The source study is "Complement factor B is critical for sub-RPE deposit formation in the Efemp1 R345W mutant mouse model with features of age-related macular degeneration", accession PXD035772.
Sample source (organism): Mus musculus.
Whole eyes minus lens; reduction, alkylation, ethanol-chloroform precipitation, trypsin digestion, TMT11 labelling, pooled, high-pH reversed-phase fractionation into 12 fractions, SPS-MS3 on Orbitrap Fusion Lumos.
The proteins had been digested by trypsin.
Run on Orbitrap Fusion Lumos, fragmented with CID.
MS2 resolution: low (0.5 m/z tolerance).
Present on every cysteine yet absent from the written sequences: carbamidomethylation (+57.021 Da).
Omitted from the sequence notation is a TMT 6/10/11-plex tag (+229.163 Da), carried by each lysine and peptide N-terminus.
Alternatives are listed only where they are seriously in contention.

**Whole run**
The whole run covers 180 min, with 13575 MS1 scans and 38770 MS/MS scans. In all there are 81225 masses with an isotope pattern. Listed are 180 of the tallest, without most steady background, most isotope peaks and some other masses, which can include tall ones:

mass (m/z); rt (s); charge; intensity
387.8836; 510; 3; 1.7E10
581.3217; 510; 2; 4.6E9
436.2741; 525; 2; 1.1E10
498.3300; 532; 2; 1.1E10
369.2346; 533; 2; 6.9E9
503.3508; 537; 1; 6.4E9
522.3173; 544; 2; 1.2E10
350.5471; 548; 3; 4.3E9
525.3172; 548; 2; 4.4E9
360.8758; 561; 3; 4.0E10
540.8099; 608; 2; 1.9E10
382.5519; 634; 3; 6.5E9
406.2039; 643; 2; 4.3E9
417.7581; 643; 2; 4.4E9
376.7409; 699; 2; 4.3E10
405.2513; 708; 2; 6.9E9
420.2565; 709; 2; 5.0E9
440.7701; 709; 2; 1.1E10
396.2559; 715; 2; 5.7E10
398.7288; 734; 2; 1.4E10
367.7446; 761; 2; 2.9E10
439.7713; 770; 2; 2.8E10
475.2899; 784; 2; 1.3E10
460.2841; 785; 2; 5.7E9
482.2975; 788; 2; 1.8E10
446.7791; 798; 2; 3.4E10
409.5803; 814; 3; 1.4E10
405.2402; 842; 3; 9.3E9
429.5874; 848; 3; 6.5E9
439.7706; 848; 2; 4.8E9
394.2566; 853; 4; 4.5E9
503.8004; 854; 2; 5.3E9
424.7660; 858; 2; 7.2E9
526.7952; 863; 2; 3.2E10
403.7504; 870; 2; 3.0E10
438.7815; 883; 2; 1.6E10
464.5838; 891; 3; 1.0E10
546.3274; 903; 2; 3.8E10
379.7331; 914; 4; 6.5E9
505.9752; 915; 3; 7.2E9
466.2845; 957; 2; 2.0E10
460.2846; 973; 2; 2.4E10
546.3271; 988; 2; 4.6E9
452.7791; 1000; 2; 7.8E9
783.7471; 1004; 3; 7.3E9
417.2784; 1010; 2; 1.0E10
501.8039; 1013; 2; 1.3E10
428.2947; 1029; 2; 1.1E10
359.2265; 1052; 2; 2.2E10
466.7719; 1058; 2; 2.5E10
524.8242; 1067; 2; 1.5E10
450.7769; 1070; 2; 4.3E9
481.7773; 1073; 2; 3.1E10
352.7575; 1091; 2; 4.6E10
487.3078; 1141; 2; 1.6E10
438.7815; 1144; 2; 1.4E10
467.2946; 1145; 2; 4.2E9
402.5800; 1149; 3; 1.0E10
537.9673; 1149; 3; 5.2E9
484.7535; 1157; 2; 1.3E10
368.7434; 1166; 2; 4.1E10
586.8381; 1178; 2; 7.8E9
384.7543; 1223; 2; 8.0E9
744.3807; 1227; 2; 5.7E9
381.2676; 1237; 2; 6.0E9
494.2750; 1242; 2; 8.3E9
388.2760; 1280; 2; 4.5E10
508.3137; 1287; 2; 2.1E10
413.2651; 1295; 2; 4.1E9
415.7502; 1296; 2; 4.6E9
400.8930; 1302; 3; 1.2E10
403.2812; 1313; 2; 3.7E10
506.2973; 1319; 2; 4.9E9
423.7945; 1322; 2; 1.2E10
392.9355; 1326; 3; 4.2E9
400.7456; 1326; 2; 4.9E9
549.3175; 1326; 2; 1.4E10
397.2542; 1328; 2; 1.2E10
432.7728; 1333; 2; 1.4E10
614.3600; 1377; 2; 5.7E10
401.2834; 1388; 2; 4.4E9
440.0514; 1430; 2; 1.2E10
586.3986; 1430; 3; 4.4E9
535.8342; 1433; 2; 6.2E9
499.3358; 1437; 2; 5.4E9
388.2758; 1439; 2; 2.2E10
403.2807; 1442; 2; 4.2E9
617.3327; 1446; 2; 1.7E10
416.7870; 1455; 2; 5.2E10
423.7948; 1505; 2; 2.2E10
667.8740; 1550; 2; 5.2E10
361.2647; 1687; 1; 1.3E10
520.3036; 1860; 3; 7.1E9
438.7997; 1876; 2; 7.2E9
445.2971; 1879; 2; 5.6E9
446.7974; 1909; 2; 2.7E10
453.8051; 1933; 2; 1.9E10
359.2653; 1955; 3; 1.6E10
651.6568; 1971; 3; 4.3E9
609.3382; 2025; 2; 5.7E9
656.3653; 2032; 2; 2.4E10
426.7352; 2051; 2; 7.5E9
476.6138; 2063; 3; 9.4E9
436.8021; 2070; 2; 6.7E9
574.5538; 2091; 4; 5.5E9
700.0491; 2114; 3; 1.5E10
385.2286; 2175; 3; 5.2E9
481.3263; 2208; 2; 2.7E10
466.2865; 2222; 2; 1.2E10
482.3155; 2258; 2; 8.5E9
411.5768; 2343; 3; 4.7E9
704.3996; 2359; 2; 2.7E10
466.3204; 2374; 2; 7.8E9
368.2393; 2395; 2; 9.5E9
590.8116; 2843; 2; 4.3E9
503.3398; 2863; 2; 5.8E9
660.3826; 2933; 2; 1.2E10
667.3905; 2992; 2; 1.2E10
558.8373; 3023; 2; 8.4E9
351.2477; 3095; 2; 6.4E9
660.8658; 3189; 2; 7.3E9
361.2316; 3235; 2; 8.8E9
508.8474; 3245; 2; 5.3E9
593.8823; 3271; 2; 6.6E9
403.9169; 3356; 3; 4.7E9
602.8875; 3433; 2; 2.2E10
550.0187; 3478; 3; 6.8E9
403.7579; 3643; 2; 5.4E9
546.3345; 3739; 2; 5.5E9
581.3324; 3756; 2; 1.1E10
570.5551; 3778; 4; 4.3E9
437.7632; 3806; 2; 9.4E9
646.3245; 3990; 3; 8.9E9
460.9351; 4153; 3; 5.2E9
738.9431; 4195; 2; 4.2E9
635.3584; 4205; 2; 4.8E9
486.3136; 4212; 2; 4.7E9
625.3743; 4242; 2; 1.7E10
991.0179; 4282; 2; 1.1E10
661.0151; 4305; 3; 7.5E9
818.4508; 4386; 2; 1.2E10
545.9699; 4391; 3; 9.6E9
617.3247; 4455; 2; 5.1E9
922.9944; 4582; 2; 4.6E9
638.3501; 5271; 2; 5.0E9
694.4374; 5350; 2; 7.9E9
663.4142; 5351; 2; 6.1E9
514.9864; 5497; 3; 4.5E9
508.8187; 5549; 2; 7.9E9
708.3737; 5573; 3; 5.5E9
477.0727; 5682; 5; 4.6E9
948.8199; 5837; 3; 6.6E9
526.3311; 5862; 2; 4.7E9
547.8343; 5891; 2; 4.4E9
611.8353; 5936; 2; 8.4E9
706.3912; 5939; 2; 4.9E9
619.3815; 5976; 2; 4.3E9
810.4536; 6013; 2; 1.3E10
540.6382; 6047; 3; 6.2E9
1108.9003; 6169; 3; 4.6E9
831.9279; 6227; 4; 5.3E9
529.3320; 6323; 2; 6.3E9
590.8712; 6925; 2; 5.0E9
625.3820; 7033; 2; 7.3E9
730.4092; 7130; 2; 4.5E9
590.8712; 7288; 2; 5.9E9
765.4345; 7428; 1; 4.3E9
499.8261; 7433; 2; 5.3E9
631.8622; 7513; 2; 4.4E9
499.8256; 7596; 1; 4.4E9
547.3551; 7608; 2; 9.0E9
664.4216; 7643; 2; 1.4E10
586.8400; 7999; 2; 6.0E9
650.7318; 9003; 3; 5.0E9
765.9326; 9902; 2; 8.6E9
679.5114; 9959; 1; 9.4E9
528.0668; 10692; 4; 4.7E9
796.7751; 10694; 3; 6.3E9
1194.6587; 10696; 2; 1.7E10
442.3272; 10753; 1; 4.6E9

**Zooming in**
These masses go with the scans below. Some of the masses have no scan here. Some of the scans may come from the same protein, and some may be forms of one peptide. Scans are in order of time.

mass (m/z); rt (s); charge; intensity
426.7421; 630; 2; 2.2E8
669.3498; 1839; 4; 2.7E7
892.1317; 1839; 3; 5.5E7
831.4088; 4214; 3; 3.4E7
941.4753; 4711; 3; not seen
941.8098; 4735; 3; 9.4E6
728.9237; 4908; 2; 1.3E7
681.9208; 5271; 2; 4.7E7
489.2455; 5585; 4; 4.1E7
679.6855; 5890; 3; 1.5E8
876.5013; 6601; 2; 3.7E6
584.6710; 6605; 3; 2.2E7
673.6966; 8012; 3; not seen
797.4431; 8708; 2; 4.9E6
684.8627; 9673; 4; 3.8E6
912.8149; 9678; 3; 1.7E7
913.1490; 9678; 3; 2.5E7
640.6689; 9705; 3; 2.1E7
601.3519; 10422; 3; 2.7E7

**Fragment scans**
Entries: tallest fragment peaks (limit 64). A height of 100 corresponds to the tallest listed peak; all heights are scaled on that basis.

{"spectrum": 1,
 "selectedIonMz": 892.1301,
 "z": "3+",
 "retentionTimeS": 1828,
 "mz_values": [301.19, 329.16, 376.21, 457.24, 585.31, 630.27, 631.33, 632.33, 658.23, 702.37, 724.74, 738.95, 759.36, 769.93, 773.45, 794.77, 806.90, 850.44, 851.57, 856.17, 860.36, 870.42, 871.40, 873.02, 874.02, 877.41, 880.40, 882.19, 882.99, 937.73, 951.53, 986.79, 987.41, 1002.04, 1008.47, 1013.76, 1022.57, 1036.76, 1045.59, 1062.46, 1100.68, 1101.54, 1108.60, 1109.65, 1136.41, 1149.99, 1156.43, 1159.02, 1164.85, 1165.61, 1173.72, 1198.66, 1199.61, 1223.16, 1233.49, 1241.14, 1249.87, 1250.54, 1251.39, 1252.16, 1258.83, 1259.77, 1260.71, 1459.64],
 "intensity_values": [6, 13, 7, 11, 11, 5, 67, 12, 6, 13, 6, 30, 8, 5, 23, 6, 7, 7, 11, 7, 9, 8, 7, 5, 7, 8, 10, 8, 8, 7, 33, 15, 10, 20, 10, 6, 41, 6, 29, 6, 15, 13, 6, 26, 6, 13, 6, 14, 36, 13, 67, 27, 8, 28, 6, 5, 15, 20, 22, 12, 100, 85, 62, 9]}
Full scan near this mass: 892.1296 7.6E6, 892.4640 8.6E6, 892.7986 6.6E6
Possible sequences:
- VQQSSESSGNSRPQAEAAPGTK, confident
From: Zinc finger CCCH domain-containing protein 11A (Zc3h11a, Q6NZF1)
Peak identities:
y4+	631.33
y21++	1173.72
b18++	1022.57
b16++	951.53
b12++	738.95
y19++	1045.59
y10+	1198.66
y20++	1109.65
y6+	773.45
y18++	1002.04
b17++	986.79
y20-H2O++	1100.68
b21++	1149.99
b1+	329.16
y9+	1101.54
y5+	702.37
y4+ iso1	632.33
b3+	585.31
b14++	851.57
b2+	457.24
b12-NH3+	1459.64
a6+	860.36
b5+	759.36
b6-H2O+	870.42
y10+ iso1	1199.61
y14++	806.90
y1+	376.21
y15++	850.44
a1+	301.19
b8+	1062.46
b10+	1233.49

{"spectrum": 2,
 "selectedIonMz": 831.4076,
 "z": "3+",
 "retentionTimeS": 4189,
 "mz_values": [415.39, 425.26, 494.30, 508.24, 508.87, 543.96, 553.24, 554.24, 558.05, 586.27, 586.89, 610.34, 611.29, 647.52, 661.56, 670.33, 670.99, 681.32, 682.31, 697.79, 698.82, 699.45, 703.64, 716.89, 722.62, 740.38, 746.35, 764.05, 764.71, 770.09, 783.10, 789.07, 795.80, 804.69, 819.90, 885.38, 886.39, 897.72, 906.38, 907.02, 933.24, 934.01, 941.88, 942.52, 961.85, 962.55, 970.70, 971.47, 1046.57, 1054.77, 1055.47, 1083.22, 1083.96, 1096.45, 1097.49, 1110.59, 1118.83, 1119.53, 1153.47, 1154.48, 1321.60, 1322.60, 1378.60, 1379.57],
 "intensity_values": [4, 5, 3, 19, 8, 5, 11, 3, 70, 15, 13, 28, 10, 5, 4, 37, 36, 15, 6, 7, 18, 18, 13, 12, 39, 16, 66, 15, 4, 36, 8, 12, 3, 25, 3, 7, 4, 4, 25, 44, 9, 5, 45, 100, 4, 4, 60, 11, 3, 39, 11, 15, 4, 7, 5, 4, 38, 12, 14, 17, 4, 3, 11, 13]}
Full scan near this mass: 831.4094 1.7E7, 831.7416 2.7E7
Possible sequences: unassigned

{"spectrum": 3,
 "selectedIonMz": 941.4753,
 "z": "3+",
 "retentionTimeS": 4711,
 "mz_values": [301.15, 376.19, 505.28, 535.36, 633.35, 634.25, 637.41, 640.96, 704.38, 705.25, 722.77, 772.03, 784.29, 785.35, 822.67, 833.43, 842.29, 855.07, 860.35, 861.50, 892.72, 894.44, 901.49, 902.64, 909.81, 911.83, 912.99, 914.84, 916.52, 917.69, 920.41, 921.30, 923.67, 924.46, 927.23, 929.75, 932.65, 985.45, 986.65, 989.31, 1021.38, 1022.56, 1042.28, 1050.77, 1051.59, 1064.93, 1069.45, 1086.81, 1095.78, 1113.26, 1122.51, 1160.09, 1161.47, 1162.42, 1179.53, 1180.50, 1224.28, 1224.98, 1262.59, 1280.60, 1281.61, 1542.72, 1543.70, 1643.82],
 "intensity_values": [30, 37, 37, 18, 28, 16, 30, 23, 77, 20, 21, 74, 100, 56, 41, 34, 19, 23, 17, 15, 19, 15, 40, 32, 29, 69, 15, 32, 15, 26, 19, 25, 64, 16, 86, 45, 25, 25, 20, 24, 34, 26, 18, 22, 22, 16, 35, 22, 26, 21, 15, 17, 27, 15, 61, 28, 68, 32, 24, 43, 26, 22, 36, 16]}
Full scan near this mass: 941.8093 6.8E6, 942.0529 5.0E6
Possible sequences:
- APPAAM(ox)PSTSTEGVTGTSTEAQEK, confident
From: Microtubule-associated protein (Map4, A0A0G2JFH2)
Peak identities:
b6+	784.29
y4+	704.38
b14++	772.03
b23++	1224.28
y9+	1179.53
b6+ iso1	785.35
y10+	1280.60
b15++	822.67
b17++	901.49
y2+	505.28
y1+	376.19
b9+	1069.45
y5+	833.43
y7+	1021.38
b5+	637.41
b1+	301.15
y3+	633.35
y9+ iso1	1180.50
y9-H2O+	1161.47
y10+ iso1	1281.61
b21++	1095.78
y7+ iso1	1022.56
y10-H2O+	1262.59
y10++	640.96
b14+	1542.72
b13++	722.77
y4+ iso1	705.25
b9++	535.36
b15+	1643.82
y3+ iso1	634.25
y6-H2O+	916.52
y9-H2O+ iso1	1162.42
y8+	1122.51

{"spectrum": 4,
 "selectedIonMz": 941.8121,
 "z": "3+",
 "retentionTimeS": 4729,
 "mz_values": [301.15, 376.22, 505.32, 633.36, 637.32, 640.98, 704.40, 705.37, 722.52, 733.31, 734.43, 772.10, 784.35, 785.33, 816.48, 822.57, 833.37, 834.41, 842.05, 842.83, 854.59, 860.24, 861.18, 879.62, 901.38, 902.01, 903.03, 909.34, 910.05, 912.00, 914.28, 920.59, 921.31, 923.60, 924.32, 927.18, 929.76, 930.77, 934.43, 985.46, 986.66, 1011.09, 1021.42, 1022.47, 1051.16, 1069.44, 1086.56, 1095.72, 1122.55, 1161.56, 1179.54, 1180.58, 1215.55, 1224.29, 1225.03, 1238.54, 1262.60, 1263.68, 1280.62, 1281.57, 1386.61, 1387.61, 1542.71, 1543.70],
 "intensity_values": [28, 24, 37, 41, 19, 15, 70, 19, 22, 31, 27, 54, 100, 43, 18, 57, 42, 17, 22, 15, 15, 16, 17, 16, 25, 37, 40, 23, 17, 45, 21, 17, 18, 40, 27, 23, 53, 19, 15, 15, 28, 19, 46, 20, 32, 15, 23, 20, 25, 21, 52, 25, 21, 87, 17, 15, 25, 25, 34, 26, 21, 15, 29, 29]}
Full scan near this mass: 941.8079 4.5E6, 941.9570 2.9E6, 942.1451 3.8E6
Possible sequences:
- APPAAM(ox)PSTSTEGVTGTSTEAQEK isolated at M+1, leaning
- AP(ox)PAAMPSTSTEGVTGTSTEAQEK isolated at M+1, doubtful
- APP(ox)AAMPSTSTEGVTGTSTEAQEK isolated at M+1, doubtful
The peaks do not settle the modification site.
From: Microtubule-associated protein (Map4, A0A0G2JFH2)
Peak identities for the first candidate:
b6+	784.35
b23++	1224.29
y4+	704.40
b15++	822.57
b14++	772.10
y9+	1179.54
y7+	1021.42
b6+ iso1	785.33
y5+	833.37
y3+	633.36
y2+	505.32
y10+	1280.62
b20-H2O++	1051.16
b14+	1542.71
b14+ iso1	1543.70
b19-H2O++	986.66
b1+	301.15
y10+ iso1	1281.57
y10-H2O+	1262.60
y9+ iso1	1180.58
b17++	901.38
y8+	1122.55
y1+	376.22
b21-H2O++	1086.56
b16-H2O++	842.05
b13++	722.52
y9-H2O+	1161.56
b12+	1386.61
b21++	1095.72
y7+ iso1	1022.47
b5+	637.32
y18-H2O++	1011.09
y4+ iso1	705.37
y5+ iso1	834.41
y10++	640.98
y6+	934.43
b9+	1069.44
b12+ iso1	1387.61

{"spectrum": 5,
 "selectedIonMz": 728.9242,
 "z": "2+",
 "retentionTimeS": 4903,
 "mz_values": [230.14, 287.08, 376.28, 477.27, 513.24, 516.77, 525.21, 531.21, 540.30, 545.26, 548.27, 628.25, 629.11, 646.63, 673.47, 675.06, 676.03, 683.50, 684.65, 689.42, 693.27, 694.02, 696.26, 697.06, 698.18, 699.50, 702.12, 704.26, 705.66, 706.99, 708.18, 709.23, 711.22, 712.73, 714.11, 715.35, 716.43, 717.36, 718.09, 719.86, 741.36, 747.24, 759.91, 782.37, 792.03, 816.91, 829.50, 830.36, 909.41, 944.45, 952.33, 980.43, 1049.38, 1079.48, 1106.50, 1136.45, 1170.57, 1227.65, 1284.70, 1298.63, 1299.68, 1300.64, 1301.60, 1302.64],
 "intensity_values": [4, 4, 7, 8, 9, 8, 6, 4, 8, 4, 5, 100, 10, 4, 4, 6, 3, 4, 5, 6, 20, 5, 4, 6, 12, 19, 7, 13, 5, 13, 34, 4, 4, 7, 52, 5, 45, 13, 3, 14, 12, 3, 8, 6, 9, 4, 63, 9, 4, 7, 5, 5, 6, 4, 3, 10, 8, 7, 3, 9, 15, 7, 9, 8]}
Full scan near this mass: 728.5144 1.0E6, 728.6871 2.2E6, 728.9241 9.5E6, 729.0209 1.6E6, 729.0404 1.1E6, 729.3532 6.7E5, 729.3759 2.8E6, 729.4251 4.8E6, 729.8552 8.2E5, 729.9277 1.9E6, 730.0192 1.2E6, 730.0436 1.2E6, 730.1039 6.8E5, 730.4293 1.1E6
Possible sequences:
- GPEDIPAATK, confident
From: Sodium/iodide cotransporter (Slc5a5, Q99PN0)
Peak identities:
b4+	628.25
y6+	829.50
y5+	716.43
prec-H2O++	719.86
y5+ iso1	717.36
b5+	741.36
b4+ iso1	629.11
b3+	513.24
y6+ iso1	830.36
y9+	1170.57
y2+	477.27
y7+	944.45
y1+	376.28
y3+	548.27
b8+	980.43
b1+	287.08
b7+	909.41
y3-NH3+	531.21

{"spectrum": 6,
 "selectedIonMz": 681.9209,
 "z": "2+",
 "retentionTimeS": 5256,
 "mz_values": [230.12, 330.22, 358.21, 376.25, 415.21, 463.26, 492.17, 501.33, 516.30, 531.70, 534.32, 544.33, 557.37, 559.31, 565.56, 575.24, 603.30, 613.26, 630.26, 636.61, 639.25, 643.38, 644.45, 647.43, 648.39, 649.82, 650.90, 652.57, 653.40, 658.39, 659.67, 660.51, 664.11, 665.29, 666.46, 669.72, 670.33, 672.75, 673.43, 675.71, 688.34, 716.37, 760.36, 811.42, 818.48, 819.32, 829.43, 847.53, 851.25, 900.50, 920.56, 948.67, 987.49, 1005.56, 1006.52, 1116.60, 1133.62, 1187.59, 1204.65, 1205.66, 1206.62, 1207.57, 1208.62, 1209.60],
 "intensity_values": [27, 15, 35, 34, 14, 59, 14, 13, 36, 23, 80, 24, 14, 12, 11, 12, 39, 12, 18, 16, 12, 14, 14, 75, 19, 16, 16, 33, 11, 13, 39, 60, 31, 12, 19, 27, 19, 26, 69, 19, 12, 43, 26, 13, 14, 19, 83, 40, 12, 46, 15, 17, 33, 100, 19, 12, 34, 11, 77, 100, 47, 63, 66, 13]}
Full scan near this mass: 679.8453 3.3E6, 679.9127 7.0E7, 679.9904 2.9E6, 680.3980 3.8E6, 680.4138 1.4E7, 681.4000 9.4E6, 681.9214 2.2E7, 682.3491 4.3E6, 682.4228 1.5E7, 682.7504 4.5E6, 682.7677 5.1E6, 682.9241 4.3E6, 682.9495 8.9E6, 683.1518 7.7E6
Possible sequences:
- QGTSLLASK, confident
From: Microtubule-associated protein (Map4, A0A0G2JFH2)
Peak identities:
y8+	1005.56
b6+	829.43
y3+	534.32
y4+	647.43
y2+	463.26
b7+	900.50
b5+	716.37
y6+	847.53
b4+	603.30
b3+	516.30
b1+	358.21
y1+	376.25
b8+	987.49
y5+	760.36
prec-H2O++	672.75
y4+ iso1	648.39
y8+ iso1	1006.52
y7+	948.67
a1+	330.22
b2+	415.21
b6-H2O+	811.42

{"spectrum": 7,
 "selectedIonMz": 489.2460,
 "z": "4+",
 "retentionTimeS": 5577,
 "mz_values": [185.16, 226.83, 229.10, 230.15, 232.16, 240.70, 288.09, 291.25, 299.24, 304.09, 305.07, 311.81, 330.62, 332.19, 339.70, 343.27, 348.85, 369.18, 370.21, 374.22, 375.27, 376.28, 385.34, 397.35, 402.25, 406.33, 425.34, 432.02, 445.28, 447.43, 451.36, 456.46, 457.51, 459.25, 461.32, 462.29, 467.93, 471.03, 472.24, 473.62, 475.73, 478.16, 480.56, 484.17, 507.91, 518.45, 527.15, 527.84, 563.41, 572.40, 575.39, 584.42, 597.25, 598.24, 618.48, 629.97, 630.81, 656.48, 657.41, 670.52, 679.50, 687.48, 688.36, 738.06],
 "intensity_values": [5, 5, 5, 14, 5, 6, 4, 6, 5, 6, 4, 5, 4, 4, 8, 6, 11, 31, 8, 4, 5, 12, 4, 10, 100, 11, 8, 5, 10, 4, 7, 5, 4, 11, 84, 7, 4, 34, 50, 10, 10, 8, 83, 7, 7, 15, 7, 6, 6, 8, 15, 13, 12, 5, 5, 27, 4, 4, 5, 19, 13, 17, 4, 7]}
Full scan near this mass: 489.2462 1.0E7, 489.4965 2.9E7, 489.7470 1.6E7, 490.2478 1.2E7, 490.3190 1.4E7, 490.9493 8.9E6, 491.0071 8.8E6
Possible sequences:
- LHTDDELNW(kyn)LDHGR, fairly confident
From: Talin-1 (Tln1, P26039)
Peak identities:
b6++	471.03
y3+	369.18
y10++	629.97
b9-H2O++	670.52
y11++	687.48
b7-H2O++	518.45
b8-H2O++ or b12+++	575.39
b9++	679.50
b8++	584.42
y5+	597.25
b4++	348.85
b5++	406.33
y3+ iso1	370.21
y9++	572.40
y4+	484.17
y8++	507.91
y7++	451.36
b1+	343.27
y2+	232.16
y5+ iso1	598.24

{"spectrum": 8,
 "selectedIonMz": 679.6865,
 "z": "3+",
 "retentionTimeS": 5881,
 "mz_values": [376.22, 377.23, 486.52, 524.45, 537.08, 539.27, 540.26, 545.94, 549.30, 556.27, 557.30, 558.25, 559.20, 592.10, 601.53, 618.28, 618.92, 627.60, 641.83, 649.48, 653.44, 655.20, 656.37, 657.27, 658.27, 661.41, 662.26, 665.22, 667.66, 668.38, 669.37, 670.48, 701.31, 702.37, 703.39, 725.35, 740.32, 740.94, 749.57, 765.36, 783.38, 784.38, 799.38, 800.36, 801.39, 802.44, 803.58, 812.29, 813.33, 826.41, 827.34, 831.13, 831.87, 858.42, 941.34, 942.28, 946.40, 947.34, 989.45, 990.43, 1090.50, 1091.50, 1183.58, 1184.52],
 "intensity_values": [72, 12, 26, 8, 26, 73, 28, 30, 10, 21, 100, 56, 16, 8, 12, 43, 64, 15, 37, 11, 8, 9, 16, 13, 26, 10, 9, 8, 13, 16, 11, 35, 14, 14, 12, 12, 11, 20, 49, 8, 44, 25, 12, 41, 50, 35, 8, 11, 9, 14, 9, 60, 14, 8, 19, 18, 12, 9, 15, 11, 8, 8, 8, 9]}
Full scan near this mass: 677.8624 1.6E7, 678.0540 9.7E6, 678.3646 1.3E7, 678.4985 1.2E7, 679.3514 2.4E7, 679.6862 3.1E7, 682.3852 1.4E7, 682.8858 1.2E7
Possible sequences:
- NNVPATYTYDEYK isolated at M+1, confident
From: Collagen alpha-2(VIII) chain (Col8a2, P25318)
Peak identities:
b3+	557.30
y2+	539.27
y1+	376.22
b12++	831.13
b11++	749.57
y4+	783.38
b9-H2O++	618.28
b8++	545.94
y2+ iso1	540.26
y4+ iso1	784.38
y8++	656.37
y3+	668.38
b7+	989.45
b9++	627.60
b6+	826.41
y1+ iso1	377.23
b5+	725.35
y5+	946.40
b7+ iso1	990.43
y10++ or b11-H2O++	740.32
y5+ iso1	947.34
b6+ iso1	827.34
b8+	1090.50
y6++	524.45
y4-H2O+	765.36

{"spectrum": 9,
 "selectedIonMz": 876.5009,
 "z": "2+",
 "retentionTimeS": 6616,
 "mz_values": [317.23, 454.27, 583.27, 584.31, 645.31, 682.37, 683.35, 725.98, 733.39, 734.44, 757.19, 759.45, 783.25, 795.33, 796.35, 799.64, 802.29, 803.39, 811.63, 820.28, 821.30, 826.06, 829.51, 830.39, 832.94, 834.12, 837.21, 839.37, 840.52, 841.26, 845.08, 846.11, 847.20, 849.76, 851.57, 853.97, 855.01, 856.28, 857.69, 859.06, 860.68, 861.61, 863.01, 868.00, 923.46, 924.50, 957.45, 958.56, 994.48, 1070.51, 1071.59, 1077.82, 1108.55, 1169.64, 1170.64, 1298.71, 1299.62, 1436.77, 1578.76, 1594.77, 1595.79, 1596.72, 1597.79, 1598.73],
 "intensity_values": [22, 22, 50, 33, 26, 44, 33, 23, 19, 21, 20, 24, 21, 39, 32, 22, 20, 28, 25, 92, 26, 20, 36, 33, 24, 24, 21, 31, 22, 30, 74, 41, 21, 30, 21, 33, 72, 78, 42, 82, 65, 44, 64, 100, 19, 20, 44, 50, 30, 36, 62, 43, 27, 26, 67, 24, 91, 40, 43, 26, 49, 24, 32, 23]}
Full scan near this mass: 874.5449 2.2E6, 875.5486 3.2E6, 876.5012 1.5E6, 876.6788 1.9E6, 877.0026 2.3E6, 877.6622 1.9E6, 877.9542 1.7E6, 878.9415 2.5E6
Possible sequences:
- SHEVIQALTAQGIR, confident
From: N-acetylglucosamine-6-phosphate deacetylase (Amdhd2, Q8JZV7)
Peak identities:
b3+	583.27
b4+	682.37
y9+	957.45
b5+	795.33
y8+	829.51
y10+	1070.51
b7+	994.48
y6+	645.31
y11+	1169.64
y12+	1298.71
b1+	317.23
b2+	454.27
b6+	923.46

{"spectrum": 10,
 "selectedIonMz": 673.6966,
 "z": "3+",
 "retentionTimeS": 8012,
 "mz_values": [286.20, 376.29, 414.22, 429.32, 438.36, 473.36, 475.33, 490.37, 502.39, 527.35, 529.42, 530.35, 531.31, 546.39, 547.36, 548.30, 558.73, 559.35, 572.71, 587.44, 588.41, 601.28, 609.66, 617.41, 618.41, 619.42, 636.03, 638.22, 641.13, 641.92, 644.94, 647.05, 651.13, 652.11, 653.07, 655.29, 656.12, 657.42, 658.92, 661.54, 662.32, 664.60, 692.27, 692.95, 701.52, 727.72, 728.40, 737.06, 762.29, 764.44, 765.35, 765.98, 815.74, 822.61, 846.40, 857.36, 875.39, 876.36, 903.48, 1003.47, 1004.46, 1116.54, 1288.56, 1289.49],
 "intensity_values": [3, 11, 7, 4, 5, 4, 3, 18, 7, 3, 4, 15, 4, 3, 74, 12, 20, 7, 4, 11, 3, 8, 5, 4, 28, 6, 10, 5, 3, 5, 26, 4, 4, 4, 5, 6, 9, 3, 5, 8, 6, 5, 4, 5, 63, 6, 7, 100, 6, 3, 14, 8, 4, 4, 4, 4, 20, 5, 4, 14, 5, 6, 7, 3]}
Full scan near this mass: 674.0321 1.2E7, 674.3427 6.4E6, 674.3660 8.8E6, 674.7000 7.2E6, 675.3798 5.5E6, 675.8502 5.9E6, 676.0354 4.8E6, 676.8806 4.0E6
Possible sequences:
- DESNSIQLGDLAGNK, confident
From: Microtubule-associated protein (Map4, A0A0G2JFH2)
Peak identities:
b12++	737.06
y3+	547.36
b11++	701.52
y4+	618.41
b10++	644.94
b8++	558.73
b6+	875.39
y2+	490.37
y3-NH3+	530.35
b13++	765.35
b7+	1003.47
y3+ iso1	548.30
y1+	376.29
b9++	587.44
b10-H2O++	636.03
y4-NH3+	601.28
b7++	502.39
b10+	1288.56
y4+ iso1	619.42
b8+	1116.54
b5+	762.29
b6+ iso1	876.36
b7+ iso1	1004.46
y7+	903.48
y3-H2O+	529.42
b14++	822.61
y3-NH3+ iso1	531.31
b10+ iso1	1289.49

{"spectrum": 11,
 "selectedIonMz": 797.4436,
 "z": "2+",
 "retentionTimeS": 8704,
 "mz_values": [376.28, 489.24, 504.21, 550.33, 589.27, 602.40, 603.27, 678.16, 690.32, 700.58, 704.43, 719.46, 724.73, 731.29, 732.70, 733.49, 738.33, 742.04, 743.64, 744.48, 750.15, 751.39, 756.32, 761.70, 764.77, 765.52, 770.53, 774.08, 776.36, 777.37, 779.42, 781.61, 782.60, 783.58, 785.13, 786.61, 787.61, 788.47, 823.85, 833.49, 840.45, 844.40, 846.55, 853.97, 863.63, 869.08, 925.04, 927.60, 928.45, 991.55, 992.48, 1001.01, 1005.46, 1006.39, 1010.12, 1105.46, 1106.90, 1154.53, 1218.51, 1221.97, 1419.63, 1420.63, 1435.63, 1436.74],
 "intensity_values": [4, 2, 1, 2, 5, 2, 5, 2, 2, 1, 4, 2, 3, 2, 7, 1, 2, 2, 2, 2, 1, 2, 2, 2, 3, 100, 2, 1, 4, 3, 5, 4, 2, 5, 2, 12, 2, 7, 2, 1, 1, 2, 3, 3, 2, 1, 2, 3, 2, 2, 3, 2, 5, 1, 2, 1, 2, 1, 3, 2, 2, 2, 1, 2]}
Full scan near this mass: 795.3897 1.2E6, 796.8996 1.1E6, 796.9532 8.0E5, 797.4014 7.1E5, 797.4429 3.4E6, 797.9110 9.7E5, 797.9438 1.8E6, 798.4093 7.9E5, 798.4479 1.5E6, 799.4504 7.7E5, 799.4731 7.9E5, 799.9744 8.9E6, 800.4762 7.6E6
Possible sequences:
- EEDM(ox)LELLK, fairly confident
From: General transcription factor IIE subunit 1 (Gtf2e1, Q9D0D5)
Peak identities:
prec-H2O++	788.47
b3+	603.27
y1+	376.28
b8+	1218.51
b6+	992.48
y6+	991.55
y3+	602.40

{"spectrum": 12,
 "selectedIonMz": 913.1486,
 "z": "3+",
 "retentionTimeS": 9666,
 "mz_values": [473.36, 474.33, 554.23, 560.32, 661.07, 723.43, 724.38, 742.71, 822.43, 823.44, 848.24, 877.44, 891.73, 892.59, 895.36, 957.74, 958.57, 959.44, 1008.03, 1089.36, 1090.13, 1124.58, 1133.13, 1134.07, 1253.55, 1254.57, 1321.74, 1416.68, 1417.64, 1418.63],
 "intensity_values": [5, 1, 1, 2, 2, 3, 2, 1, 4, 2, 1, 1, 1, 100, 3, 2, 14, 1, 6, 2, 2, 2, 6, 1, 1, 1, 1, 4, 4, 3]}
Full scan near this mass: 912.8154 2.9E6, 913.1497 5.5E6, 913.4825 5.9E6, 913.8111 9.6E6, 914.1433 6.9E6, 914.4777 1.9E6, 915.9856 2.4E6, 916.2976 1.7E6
Possible sequences:
- QPVSTYNSFYPTSNVVYSPK isolated at M+1, tentative
- QPVSTYNSFYPTSN(deam)VVYSPK, doubtful
- QPVSTYN(deam)SFYPTSNVVYSPK, doubtful
The 1 Da shift has two readings: isotope or deamidation.
From: Keratin-associated protein 15-1 (Krtap15-1, Q9QZU5) (or a close relative)
Peak identities for the first candidate:
y2+	473.36
y5+	822.43
b10+	1416.68
y4+	723.43
y10++	661.07
y3+	560.32
y5+ iso1	823.44
y2+ iso1	474.33

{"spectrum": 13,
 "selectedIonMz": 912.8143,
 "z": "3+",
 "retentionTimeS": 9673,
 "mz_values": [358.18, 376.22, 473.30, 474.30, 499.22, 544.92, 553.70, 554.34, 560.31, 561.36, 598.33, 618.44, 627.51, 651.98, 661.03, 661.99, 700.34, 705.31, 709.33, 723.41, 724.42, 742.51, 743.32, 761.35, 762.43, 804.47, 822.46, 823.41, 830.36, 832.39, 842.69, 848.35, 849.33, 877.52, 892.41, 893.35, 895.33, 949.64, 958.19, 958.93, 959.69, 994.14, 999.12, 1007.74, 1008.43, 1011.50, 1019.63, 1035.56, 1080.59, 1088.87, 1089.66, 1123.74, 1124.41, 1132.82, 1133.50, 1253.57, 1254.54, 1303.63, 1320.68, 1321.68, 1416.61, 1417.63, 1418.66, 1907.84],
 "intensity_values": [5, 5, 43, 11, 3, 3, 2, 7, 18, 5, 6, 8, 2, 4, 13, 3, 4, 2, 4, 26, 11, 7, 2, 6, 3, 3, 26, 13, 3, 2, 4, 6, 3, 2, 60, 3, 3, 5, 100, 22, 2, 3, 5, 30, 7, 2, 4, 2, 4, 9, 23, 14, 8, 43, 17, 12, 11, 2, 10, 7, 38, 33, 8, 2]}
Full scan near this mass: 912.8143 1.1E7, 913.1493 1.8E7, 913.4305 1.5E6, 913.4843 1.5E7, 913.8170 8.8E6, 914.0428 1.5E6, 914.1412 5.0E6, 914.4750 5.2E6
Possible sequences:
- QPVSTYNSFYPTSNVVYSPK, confident
From: Keratin-associated protein 15-1 (Krtap15-1, Q9QZU5) (or a close relative)
Peak identities:
b15++	958.19
y2+	473.30
b18++	1132.82
b10+	1416.61
b10+ iso1	1417.63
b16++	1007.74
y4+	723.41
y5+	822.46
y3+	560.31
y18-NH3++	1133.50
b18-H2O++	1123.74
y10++	661.03
y5+ iso1	823.41
b9+	1253.57
y2+ iso1	474.30
b9+ iso1	1254.54
y10+	1320.68
b17++	1088.87
b3+	554.34
y10+ iso1	1321.68
y1+	376.22
y3+ iso1	561.36
b7+	1019.63
y10-H2O++	651.98
y5-H2O+	804.47
a6+	877.52
y10-NH3+	1303.63
y4-H2O+	705.31
y7+	1035.56

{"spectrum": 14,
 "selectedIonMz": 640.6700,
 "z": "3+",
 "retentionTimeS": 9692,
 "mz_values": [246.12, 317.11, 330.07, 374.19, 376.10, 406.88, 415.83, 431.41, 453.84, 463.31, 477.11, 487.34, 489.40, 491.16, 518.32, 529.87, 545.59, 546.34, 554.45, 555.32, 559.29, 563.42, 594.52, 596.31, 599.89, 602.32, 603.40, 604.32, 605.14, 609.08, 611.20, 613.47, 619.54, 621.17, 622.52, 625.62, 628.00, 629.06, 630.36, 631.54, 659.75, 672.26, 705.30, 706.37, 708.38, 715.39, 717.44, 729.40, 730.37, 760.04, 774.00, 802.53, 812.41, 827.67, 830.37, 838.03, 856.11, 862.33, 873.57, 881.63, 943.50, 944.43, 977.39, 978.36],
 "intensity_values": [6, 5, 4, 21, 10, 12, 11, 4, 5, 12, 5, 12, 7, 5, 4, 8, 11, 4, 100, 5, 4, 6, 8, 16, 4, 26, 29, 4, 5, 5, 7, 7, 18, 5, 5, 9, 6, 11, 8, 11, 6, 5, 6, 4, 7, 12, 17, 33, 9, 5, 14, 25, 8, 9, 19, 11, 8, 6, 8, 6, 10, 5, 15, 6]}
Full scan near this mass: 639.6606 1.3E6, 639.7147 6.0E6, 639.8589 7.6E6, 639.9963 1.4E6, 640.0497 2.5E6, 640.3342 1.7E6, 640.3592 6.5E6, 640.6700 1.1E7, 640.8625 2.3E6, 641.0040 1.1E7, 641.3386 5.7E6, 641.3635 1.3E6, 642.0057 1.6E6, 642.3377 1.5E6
Possible sequences:
- AEEAVTLDM(ox)LDLGAAR, confident
From: ATP synthase F(1) complex subunit delta, mitochondrial (Atp5f1d, Q9D3D9)
Peak identities:
b5+	729.40
b9++	603.40
y6+	602.32
b13++	802.53
y4+	374.19
b6+	830.37
b11++	717.44
y11++	596.31
y9+	977.39
b12++	774.00
y7+	715.39
y5+	487.34
b14++	838.03
y10++	545.59
b6++	415.83
b7+	943.50
b5+ iso1	730.37
b6-H2O+	812.41
b15++	873.57
b8++	529.87
b4+	630.36
y9++	489.40
y8+	862.33
y9+ iso1	978.36
y2+	246.12
b7+ iso1	944.43
y3+	317.11
b3+	559.29

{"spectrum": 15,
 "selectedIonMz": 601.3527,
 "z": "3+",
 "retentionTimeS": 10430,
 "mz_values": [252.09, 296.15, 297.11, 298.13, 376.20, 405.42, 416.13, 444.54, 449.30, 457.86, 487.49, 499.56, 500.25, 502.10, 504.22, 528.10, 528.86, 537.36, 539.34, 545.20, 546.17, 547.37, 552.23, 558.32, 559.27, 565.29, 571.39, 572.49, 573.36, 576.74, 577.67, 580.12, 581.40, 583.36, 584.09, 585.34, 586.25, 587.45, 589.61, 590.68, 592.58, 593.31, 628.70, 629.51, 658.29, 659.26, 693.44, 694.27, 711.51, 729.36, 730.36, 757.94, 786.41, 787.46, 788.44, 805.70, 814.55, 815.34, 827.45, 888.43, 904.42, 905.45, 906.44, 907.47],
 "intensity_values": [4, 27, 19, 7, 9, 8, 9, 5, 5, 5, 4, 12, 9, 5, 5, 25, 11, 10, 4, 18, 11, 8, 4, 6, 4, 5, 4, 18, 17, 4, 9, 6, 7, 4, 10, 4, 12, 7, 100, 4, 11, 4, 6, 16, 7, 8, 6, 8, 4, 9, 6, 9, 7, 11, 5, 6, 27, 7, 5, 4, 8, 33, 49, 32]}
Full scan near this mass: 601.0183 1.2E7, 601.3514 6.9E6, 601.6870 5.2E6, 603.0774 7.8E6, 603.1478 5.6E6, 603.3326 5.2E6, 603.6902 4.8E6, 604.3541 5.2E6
Possible sequences:
- EGEIEKLQELR, confident
From: Cilia- and flagella-associated protein 91 (Cfap91, Q8BRC6)
Peak identities:
b10++	814.55
y4+ or b3+	545.20
y8++ or b7++	629.51
b5+	787.46
b9++	757.94
b2+	416.13
y9++	694.27
b8++	693.44
b5+ iso1	788.44

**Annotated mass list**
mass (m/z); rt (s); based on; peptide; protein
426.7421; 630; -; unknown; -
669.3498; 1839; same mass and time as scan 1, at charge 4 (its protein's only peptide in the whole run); VQQSSESSGNSRPQAEAAPGTK; Zc3h11a (rests on one peptide)
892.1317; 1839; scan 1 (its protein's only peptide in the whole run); VQQSSESSGNSRPQAEAAPGTK; Zc3h11a (rests on one peptide)
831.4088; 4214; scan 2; unknown; -
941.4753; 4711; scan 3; APPAAM(ox)PSTSTEGVTGTSTEAQEK; Map4
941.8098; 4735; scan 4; APPAAM(ox)PSTSTEGVTGTSTEAQEK isolated at M+1 (site uncertain); Map4
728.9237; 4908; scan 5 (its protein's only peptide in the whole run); GPEDIPAATK; Slc5a5 (rests on one peptide)
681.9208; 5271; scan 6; QGTSLLASK; Map4
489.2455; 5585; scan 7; LHTDDELNW(kyn)LDHGR; Tln1
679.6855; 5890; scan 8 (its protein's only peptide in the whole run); NNVPATYTYDEYK isolated at M+1; Col8a2 (rests on one peptide)
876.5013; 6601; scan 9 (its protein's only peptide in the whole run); SHEVIQALTAQGIR; Amdhd2 (rests on one peptide)
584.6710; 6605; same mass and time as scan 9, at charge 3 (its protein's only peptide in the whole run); SHEVIQALTAQGIR; Amdhd2 (rests on one peptide)
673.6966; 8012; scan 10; DESNSIQLGDLAGNK; Map4
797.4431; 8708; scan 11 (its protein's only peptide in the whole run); EEDM(ox)LELLK; Gtf2e1 (rests on one peptide)
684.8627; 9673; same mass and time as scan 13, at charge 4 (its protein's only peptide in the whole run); QPVSTYNSFYPTSNVVYSPK; Krtap15-1 (or a close relative) (rests on one peptide)
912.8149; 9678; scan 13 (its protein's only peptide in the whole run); QPVSTYNSFYPTSNVVYSPK; Krtap15-1 (or a close relative) (rests on one peptide)
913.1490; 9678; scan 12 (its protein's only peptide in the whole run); QPVSTYNSFYPTSNVVYSPK isolated at M+1 (uncertain); Krtap15-1 (or a close relative) (rests on one peptide)
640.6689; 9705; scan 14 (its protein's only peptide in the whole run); AEEAVTLDM(ox)LDLGAAR; Atp5f1d (rests on one peptide)
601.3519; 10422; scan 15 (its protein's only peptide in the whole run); EGEIEKLQELR; Cfap91 (rests on one peptide)

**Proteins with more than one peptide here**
- Scans 3, 4, 6 and 10: 3 peptides of Microtubule-associated protein (Map4, A0A0G2JFH2). These scans cover residues 358-366, 621-635 and 811-834 of its 1441 residues.